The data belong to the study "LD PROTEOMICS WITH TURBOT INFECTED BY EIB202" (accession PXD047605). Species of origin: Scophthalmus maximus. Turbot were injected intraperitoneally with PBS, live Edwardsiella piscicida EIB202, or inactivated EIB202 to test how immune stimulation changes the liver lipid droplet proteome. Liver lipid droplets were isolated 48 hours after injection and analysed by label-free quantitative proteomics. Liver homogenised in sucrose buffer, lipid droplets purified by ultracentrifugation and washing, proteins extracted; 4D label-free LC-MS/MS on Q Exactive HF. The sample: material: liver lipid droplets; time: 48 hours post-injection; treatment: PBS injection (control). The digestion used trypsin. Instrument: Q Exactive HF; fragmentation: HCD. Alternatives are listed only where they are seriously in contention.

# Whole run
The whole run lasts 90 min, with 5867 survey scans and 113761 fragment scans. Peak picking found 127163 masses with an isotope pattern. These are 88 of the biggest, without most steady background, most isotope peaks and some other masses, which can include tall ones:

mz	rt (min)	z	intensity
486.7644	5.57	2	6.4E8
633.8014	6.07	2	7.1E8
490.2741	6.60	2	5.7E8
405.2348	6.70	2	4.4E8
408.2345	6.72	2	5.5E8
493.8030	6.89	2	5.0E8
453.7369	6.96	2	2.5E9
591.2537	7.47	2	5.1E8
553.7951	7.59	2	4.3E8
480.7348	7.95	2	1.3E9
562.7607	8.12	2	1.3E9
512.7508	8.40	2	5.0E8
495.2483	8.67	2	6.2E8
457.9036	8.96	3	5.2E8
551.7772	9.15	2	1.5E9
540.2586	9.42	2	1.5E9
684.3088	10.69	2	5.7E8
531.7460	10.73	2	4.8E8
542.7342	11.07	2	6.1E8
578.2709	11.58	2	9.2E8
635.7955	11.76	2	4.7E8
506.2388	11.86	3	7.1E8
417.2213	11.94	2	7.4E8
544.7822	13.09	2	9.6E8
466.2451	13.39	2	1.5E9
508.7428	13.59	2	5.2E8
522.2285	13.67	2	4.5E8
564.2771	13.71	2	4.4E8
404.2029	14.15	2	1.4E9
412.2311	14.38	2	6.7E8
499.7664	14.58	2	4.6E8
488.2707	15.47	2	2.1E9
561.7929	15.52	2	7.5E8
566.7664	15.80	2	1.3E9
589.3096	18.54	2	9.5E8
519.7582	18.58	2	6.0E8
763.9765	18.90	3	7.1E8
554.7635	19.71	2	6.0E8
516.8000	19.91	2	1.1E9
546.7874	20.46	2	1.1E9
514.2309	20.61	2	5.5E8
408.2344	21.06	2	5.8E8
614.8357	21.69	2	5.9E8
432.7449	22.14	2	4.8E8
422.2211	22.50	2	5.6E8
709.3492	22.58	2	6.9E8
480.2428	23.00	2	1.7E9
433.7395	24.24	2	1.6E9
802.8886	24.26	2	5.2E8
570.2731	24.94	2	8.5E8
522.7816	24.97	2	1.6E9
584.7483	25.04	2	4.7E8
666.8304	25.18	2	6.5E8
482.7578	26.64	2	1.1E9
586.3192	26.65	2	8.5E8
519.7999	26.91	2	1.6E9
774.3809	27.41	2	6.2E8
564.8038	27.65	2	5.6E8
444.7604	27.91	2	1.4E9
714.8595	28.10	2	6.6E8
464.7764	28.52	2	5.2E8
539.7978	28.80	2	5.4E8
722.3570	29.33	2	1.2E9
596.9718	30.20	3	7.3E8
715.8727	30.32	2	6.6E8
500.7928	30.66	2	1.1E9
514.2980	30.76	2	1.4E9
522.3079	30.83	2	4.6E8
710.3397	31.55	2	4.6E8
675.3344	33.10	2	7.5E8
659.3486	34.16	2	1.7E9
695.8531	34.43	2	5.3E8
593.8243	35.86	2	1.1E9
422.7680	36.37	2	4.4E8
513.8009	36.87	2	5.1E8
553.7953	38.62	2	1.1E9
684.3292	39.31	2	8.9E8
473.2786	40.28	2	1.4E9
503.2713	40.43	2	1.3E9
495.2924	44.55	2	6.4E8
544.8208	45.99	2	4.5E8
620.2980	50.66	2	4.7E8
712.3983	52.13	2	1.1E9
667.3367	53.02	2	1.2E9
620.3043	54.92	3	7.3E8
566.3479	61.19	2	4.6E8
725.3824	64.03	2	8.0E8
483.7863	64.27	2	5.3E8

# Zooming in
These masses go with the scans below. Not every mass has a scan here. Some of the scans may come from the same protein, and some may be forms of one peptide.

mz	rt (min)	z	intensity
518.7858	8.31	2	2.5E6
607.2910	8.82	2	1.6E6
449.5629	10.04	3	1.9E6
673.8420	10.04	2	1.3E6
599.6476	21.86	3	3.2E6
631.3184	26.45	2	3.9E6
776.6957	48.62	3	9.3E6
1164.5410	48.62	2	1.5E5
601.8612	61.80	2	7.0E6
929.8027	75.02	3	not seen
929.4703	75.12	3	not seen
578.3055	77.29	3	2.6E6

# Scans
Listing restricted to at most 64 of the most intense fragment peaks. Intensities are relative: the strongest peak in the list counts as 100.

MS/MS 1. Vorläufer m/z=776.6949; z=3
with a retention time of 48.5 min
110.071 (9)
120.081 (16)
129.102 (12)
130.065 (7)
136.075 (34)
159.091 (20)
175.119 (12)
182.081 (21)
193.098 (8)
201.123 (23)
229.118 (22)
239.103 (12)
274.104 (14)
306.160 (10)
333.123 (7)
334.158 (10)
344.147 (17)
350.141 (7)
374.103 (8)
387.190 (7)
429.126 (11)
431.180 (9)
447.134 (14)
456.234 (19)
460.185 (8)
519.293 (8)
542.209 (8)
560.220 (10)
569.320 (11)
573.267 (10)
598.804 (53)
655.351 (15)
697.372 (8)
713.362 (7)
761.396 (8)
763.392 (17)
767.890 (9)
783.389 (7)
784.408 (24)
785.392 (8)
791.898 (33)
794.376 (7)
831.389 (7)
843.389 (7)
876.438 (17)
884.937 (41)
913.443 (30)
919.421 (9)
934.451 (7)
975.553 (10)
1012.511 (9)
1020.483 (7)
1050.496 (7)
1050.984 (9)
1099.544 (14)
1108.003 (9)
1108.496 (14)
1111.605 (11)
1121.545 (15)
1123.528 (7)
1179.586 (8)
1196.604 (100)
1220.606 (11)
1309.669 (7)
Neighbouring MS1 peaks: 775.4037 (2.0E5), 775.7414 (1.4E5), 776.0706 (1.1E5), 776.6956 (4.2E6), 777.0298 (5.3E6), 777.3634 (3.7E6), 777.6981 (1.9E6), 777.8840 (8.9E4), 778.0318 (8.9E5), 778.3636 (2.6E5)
Plausible peptides:
1) IDDSEWGTDLPSVESQLGSHR - 99%
Protein: Putative plectin-like (SMAX5B_009567, A0A2U9AZA5)
Ion assignments: 110.07 [imm H]; 159.09 [imm W]; 175.12 [y1]; 201.12 [a2]; 229.12 [b2]; 274.10 [int GTD]; 344.15 [b3]; 387.19 [int GTDL]; 431.18 [b4]; 447.13 [int DDSE]; 456.23 [y4]; 460.19 [int SEWG]; 542.21 [b5-H2O]; 560.22 [b5]; 569.32 [y5]; 598.80 [y11++]; 655.35 [y12++]; 697.37 [y6]; 763.39 [y14++]; 783.39 [y15-NH3++]; 784.41 [y7]; 791.90 [y15++]; 876.44 [y16-NH3++]; 884.94 [y16++]; 913.44 [y8]; 1012.51 [y9]; 1050.50 [y19++]; 1099.54 [y10]; 1108.00 [y20++]; 1108.50 [y20++ iso1]; 1179.59 [y11-NH3]; 1196.60 [y11]; 1309.67 [y12]

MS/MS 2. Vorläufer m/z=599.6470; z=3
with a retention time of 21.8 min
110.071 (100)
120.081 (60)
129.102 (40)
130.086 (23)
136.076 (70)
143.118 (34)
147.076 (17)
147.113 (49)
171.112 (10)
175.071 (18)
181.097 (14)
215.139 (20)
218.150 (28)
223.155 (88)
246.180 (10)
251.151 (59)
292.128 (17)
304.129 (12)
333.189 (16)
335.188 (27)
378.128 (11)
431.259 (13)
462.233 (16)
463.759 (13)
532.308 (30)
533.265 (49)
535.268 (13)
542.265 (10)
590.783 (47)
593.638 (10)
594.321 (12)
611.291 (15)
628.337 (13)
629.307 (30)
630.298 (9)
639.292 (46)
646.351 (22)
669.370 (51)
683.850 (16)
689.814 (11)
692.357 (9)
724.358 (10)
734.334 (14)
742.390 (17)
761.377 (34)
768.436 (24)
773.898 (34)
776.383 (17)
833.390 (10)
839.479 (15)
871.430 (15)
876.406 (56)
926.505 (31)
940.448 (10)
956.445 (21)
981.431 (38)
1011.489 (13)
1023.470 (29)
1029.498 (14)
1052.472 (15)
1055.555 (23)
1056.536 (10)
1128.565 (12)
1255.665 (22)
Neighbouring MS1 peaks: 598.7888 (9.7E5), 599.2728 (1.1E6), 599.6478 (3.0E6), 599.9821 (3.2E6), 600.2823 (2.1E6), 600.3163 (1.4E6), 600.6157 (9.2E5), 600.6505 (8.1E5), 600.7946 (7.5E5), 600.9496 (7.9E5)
Plausible peptides:
1) HIYQSLESAVHTGQVK - 99%
Protein: Putative plectin-like (SMAX5B_009567, A0A2U9AZA5)
Ion assignments: 110.07 [imm H]; 129.10 [y1-H2O]; 130.09 [y1-NH3]; 136.08 [imm Y]; 143.12 [int AV-CO]; 147.11 [y1]; 171.11 [int AV]; 223.16 [a2]; 246.18 [y2]; 251.15 [b2]; 292.13 [int YQ]; 335.19 [y6++]; 431.26 [y4]; 463.76 [y9++]; 532.31 [y5]; 542.27 [b4]; 593.64 [prec-H2O+++]; 611.29 [b5-H2O]; 628.34 [y12++]; 629.31 [b5]; 669.37 [y6]; 683.85 [b12++]; 692.36 [y13++]; 742.39 [b6]; 768.44 [y7]; 773.90 [y14++]; 776.38 [b14++]; 839.48 [y8]; 871.43 [b7]; 926.51 [y9]; 940.45 [b8-H2O]; 1011.49 [b9-H2O]; 1029.50 [b9]; 1055.56 [y10]; 1128.57 [b10]; 1255.67 [y12]
Likely also present: SSFDDLAEGTR [z=2] - 175.07 [b2]; 333.19 [y3]; 462.23 [y4]; 533.27 [y5]; 646.35 [y6]; 761.38 [y7]; 876.41 [y8]; 1023.47 [y9]

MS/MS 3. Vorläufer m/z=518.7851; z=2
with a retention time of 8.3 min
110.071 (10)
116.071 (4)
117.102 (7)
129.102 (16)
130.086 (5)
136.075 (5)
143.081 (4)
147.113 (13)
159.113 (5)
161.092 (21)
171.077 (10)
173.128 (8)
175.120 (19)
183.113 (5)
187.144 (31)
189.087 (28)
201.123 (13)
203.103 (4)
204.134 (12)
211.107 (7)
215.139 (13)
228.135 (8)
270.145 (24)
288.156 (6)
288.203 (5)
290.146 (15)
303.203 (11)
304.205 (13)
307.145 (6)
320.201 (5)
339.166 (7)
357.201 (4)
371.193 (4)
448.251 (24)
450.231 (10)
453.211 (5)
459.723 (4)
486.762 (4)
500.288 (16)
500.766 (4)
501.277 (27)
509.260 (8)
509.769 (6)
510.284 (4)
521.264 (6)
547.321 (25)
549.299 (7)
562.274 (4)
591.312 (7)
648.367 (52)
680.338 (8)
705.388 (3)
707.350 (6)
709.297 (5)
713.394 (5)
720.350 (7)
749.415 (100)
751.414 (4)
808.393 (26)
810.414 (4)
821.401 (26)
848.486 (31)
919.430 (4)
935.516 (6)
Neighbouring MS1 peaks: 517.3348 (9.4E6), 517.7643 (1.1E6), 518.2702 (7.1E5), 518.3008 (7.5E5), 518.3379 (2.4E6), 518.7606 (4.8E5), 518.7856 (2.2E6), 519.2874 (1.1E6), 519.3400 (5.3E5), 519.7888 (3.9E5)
Plausible peptides:
1) TSVTTVTTAR - 99%
Protein: Putative plectin-like (SMAX5B_009567, A0A2U9AZA5)
Ion assignments: 161.09 [a2]; 171.08 [b2-H2O]; 173.13 [int VT-CO]; 175.12 [y1]; 183.11 [int VT-H2O]; 189.09 [b2]; 201.12 [int VT]; 203.10 [int TT]; 270.15 [b3-H2O]; 288.16 [b3]; 371.19 [b4-H2O]; 448.25 [y4]; 547.32 [y5]; 648.37 [y6]; 749.42 [y7]; 848.49 [y8]; 935.52 [y9]

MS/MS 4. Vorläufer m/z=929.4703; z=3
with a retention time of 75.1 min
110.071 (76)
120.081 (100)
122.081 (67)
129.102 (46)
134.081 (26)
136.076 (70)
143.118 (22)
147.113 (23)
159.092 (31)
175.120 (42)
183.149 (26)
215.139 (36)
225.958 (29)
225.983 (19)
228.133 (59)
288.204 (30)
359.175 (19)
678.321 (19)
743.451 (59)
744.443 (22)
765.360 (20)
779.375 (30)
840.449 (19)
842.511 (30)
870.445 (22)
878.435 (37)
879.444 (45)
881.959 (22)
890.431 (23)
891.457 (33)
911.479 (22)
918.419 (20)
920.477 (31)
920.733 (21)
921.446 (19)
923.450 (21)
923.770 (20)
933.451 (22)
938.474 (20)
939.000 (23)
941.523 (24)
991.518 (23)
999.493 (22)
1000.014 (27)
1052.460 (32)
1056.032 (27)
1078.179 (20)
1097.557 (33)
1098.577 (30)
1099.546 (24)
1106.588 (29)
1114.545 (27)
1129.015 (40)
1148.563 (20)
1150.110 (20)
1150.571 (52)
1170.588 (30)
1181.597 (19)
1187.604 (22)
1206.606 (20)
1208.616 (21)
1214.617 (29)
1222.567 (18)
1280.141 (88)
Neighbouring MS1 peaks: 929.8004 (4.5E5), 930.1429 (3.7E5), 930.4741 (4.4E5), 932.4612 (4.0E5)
Plausible peptides:
1) VQMESTLSEEQLSHLETLLQSDIR - 65%
Protein: Putative plectin-like (SMAX5B_009567, A0A2U9AZA5), if the peptide is right
Ion assignments: 110.07 [imm H]; 175.12 [y1]; 228.13 [b2]; 288.20 [y2]; 359.18 [b3]; 891.46 [y15++]; 921.45 [b16++]; 923.45 [prec-H2O+++]; 999.49 [y17++]; 1056.03 [y18++]; 1097.56 [y19-H2O++]; 1106.59 [y19++]; 1150.11 [y20++]; 1214.62 [y21++]; 1280.14 [y22++]

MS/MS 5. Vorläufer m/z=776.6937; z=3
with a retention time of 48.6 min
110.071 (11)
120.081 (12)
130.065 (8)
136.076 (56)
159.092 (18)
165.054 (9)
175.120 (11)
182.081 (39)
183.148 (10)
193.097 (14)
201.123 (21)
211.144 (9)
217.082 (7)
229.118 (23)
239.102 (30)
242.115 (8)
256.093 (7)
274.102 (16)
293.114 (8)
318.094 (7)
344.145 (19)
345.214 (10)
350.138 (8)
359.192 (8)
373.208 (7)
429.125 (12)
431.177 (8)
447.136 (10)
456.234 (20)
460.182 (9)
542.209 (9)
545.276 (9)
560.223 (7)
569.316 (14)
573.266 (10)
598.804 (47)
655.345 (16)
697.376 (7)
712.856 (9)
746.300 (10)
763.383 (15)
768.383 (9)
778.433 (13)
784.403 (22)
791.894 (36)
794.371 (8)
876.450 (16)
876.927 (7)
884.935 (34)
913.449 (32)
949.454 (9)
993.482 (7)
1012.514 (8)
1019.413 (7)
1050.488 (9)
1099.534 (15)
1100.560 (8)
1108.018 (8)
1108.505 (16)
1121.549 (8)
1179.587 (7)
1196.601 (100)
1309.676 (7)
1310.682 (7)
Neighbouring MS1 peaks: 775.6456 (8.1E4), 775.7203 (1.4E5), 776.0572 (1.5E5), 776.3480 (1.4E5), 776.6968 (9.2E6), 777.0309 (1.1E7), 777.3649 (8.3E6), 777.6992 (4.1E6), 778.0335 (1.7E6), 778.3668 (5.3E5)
Same precursor as scan 1 and at about the same time. Shared peaks include that scan's y11, y11++, y12, y12++, y14++, y15++, y16++ and y19++.
Plausible peptides:
1) IDDSEWGTDLPSVESQLGSHR - 99%
Protein: Putative plectin-like (SMAX5B_009567, A0A2U9AZA5)
Ion assignments: 110.07 [imm H]; 159.09 [imm W]; 175.12 [y1]; 183.15 [int LP-CO]; 201.12 [a2]; 211.14 [int LP]; 217.08 [int SE]; 229.12 [b2]; 256.09 [int GTD-H2O]; 274.10 [int GTD]; 318.09 [int DDS]; 344.15 [b3]; 431.18 [b4]; 447.14 [int DDSE]; 456.23 [y4]; 460.18 [int SEWG]; 542.21 [b5-H2O]; 560.22 [b5]; 569.32 [y5]; 598.80 [y11++]; 655.35 [y12++]; 697.38 [y6]; 712.86 [y13++]; 746.30 [b6]; 763.38 [y14++]; 784.40 [y7]; 791.89 [y15++]; 884.94 [y16++]; 913.45 [y8]; 949.45 [y17++]; 1012.51 [y9]; 1050.49 [y19++]; 1099.53 [y10]; 1179.59 [y11-NH3]; 1196.60 [y11]; 1309.68 [y12]; 1310.68 [y12 iso1]

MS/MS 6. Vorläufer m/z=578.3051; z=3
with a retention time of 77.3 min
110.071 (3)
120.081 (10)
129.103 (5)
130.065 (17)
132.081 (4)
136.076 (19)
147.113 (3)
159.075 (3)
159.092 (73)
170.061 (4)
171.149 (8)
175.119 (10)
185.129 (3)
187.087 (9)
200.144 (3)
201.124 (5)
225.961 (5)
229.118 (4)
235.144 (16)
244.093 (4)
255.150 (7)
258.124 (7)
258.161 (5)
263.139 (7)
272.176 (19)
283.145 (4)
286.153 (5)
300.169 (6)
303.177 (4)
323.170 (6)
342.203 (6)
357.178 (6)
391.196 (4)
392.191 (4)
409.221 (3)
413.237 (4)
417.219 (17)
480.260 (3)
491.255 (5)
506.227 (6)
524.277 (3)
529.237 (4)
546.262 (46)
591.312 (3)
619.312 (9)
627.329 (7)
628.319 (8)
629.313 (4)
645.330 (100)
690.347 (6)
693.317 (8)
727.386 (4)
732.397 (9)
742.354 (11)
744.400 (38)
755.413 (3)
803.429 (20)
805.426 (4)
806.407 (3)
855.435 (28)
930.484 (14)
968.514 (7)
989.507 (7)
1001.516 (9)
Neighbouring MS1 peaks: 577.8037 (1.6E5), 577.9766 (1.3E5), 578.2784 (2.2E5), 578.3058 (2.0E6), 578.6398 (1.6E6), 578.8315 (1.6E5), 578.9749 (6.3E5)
Plausible peptides:
1) YVQDLLAWVVENQR - 99%
Protein: Putative plectin-like (SMAX5B_009567, A0A2U9AZA5)
Ion assignments: 136.08 [imm Y]; 159.09 [imm W]; 175.12 [y1]; 185.13 [int LA]; 201.12 [int DL-CO]; 229.12 [int DL]; 235.14 [a2]; 244.09 [int QD]; 258.12 [int AW]; 263.14 [b2]; 286.15 [y2-NH3]; 303.18 [y2]; 323.17 [y5++]; 342.20 [int DLL]; 357.18 [int QDL]; 391.20 [b3]; 413.24 [int DLLA]; 417.22 [y3]; 506.23 [b4]; 529.24 [y4-NH3]; 546.26 [y4]; 591.31 [a5]; 619.31 [b5]; 645.33 [y5]; 732.40 [b6]; 744.40 [y6]; 803.43 [b7]; 930.48 [y7]; 989.51 [b8]; 1001.52 [y8]

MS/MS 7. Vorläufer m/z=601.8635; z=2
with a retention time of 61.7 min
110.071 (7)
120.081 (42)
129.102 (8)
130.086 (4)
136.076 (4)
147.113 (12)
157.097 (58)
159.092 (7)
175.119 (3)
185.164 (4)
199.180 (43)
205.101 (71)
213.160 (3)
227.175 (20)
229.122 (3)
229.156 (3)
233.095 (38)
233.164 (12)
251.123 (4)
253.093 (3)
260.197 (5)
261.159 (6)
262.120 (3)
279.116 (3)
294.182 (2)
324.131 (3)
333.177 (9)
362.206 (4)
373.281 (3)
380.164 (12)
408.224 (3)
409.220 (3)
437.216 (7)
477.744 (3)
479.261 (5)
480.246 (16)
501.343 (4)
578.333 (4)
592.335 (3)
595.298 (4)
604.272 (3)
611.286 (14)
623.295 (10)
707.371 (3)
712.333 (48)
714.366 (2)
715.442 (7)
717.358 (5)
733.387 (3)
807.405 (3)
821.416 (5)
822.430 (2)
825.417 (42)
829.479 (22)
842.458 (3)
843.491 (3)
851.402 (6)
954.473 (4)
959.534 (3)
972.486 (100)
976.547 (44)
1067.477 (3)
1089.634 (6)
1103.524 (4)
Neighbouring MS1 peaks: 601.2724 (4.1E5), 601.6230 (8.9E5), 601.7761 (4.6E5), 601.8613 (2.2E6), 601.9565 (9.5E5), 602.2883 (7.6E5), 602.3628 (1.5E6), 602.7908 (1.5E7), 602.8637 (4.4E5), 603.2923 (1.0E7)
Plausible peptides:
1) LLFNDVQILK - 99%
Protein: Putative plectin-like (SMAX5B_009567, A0A2U9AZA5)
Ion assignments: 120.08 [imm F]; 129.10 [y1-H2O]; 130.09 [y1-NH3]; 147.11 [y1]; 199.18 [a2]; 227.18 [b2]; 260.20 [y2]; 373.28 [y3]; 501.34 [y4]; 715.44 [y6]; 829.48 [y7]; 976.55 [y8]; 1089.63 [y9]
Likely also present: HDALWIDMNEVANFK [z=3] - 253.09 [b2]; 294.18 [y2]; 324.13 [b3]; 408.22 [y3]; 437.22 [b4]; 479.26 [y4]; 578.33 [y5]; 623.30 [b5]; 707.37 [y6]; 821.42 [y7]; 851.40 [b7]; 1067.48 [y9]

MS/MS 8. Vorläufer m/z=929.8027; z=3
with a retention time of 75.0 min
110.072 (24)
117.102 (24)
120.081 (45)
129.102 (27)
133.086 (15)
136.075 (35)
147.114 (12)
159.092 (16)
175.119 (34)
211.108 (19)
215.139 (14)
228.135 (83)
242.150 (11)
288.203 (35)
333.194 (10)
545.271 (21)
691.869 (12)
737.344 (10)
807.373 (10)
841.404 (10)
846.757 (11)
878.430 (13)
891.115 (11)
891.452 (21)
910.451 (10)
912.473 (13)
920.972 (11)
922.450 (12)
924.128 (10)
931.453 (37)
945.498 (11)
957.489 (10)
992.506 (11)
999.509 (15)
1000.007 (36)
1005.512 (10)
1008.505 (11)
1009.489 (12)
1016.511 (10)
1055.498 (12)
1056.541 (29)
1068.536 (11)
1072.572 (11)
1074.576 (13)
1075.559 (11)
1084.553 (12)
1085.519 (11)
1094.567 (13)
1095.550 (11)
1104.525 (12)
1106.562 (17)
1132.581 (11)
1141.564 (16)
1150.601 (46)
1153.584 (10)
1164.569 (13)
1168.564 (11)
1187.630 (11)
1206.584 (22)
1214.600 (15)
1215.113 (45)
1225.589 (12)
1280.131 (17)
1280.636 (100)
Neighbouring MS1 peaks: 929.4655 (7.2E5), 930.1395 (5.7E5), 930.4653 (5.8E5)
Plausible peptides:
1) VQMESTLSEEQLSHLETLLQSDIR isolated at M+1 - 85%
Protein: Putative plectin-like (SMAX5B_009567, A0A2U9AZA5)
Ion assignments: 110.07 [imm H]; 175.12 [y1]; 211.11 [b2-NH3]; 228.14 [b2]; 288.20 [y2]; 999.51 [y17++]; 1000.01 [y17++ iso1]; 1074.58 [y9]; 1214.60 [y21++]; 1280.13 [y22++]; 1280.64 [y22++ iso1]

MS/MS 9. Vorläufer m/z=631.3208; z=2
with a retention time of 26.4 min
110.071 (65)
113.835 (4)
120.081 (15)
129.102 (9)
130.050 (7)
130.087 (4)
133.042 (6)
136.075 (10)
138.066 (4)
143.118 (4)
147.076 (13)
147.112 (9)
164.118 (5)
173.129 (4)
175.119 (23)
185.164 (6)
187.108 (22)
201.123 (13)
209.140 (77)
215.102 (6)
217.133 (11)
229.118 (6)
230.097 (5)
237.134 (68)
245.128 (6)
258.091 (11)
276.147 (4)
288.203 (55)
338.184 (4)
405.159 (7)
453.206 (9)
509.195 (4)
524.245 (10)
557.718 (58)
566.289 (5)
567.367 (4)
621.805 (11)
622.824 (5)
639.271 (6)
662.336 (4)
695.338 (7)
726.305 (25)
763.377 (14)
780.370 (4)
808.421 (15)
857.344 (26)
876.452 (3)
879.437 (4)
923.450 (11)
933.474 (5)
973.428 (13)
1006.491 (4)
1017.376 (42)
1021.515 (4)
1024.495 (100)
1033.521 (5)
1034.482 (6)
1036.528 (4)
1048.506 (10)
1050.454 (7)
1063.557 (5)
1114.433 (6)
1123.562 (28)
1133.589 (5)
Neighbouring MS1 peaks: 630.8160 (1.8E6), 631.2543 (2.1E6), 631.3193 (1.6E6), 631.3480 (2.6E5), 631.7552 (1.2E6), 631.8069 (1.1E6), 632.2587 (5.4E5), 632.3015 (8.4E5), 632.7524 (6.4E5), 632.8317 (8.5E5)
Plausible peptides:
1) HVTDLYEDLR isolated at M+1 - 90%
Protein: Putative plectin-like (SMAX5B_009567, A0A2U9AZA5)
Ion assignments: 110.07 [imm H]; 136.08 [imm Y]; 173.13 [int VT-CO]; 175.12 [y1]; 201.12 [int VT]; 209.14 [a2]; 229.12 [int DL]; 237.13 [b2]; 288.20 [y2]; 338.18 [b3]; 453.21 [b4]; 566.29 [b5]; 621.81 [prec-H2O++]; 695.34 [y5]; 808.42 [y6]; 923.45 [y7]; 973.43 [b8]; 1006.49 [y8-H2O]; 1024.50 [y8]; 1123.56 [y9]

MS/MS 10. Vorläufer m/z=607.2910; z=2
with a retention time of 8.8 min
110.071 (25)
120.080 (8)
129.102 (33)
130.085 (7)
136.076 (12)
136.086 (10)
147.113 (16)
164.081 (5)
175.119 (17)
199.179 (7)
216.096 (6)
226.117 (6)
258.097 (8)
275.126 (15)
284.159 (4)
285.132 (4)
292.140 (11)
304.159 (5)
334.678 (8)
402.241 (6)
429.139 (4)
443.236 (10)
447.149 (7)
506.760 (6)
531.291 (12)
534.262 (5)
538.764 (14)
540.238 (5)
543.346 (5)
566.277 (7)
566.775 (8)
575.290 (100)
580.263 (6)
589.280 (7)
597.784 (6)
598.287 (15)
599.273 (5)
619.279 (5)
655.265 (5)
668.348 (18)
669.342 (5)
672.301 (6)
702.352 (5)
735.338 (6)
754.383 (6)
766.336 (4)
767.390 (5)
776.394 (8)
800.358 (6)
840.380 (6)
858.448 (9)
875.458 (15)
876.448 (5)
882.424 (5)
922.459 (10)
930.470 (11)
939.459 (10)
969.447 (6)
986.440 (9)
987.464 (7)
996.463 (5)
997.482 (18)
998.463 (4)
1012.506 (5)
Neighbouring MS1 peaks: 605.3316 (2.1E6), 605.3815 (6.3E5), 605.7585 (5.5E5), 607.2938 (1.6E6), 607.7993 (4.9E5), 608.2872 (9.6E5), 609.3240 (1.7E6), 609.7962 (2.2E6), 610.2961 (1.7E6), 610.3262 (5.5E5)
Plausible peptides:
1) HHVM[Oxidation]IFEER - 85%
Protein: Putative plectin-like (SMAX5B_009567, A0A2U9AZA5)
Ion assignments: 110.07 [imm H]; 120.08 [imm F]; 175.12 [y1]; 275.13 [b2]; 304.16 [y2]; 506.76 [y8-CH4SO++]; 538.76 [y8++]; 575.29 [prec-CH4SO++]; 580.26 [y4]; 598.29 [prec-H2O++]; 776.39 [y6-CH4SO]; 840.38 [y6]; 875.46 [y7-CH4SO]; 939.46 [y7]

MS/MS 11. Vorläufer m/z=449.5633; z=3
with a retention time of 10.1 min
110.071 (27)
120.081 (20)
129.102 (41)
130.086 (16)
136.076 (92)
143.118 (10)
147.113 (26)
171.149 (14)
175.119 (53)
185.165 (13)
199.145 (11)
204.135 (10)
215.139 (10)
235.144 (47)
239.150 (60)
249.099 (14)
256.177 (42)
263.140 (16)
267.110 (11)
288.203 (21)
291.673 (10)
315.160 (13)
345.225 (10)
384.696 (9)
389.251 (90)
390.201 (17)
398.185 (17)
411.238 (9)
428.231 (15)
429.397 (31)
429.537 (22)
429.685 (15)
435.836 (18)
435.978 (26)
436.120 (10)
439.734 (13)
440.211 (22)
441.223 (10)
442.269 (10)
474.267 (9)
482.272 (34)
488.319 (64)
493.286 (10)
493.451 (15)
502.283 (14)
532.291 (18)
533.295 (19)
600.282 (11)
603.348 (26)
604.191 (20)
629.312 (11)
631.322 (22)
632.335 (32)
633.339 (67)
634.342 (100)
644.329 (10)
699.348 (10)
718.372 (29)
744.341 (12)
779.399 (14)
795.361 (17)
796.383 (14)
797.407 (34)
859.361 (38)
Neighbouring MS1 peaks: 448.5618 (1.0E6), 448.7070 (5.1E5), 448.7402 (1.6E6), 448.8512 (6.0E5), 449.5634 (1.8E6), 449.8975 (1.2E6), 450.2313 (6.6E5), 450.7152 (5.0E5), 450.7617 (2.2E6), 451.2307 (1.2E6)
Plausible peptides:
1) VRPEM[Oxidation]DDVTLR - 99%
Protein: Putative plectin-like (SMAX5B_009567, A0A2U9AZA5)
Ion assignments: 120.08 [b2-NH3++]; 175.12 [y1]; 239.15 [b2-NH3]; 256.18 [b2]; 288.20 [y2]; 315.16 [b5++]; 389.25 [y3]; 428.23 [prec-CH4SO+++]; 482.27 [b4]; 488.32 [y4]; 603.35 [y5]; 604.19 [int PEM[Oxidation]DD]; 629.31 [b5]; 718.37 [y6]; 744.34 [b6]; 795.36 [b7-CH4SO]; 859.36 [b7]

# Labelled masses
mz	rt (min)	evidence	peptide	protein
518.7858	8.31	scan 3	TSVTTVTTAR	Putative plectin-like (A0A2U9AZA5)
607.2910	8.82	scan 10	HHVM[Oxidation]IFEER	Putative plectin-like (A0A2U9AZA5)
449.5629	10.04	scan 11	VRPEM[Oxidation]DDVTLR	Putative plectin-like (A0A2U9AZA5)
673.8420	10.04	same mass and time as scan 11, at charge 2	VRPEM[Oxidation]DDVTLR	Putative plectin-like (A0A2U9AZA5)
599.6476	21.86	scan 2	HIYQSLESAVHTGQVK	Putative plectin-like (A0A2U9AZA5)
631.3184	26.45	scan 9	HVTDLYEDLR isolated at M+1	Putative plectin-like (A0A2U9AZA5)
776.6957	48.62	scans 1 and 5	IDDSEWGTDLPSVESQLGSHR	Putative plectin-like (A0A2U9AZA5)
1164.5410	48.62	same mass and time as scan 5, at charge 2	IDDSEWGTDLPSVESQLGSHR	Putative plectin-like (A0A2U9AZA5)
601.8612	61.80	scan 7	LLFNDVQILK	Putative plectin-like (A0A2U9AZA5)
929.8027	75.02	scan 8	VQMESTLSEEQLSHLETLLQSDIR isolated at M+1	Putative plectin-like (A0A2U9AZA5)
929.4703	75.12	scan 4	VQMESTLSEEQLSHLETLLQSDIR (uncertain)	Putative plectin-like (A0A2U9AZA5), if the peptide is right
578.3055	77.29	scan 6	YVQDLLAWVVENQR	Putative plectin-like (A0A2U9AZA5)

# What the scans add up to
- Scans 1, 2, 3, 5, 6, 7, 8, 9, 10 and 11: 9 peptides of Putative plectin-like (SMAX5B_009567, A0A2U9AZA5). These scans cover residues 50-59, 284-292, 328-343, 388-411, 438-447, 481-490, 503-527 and 529-549 of its 4507 residues. Scan 4 may belong here too.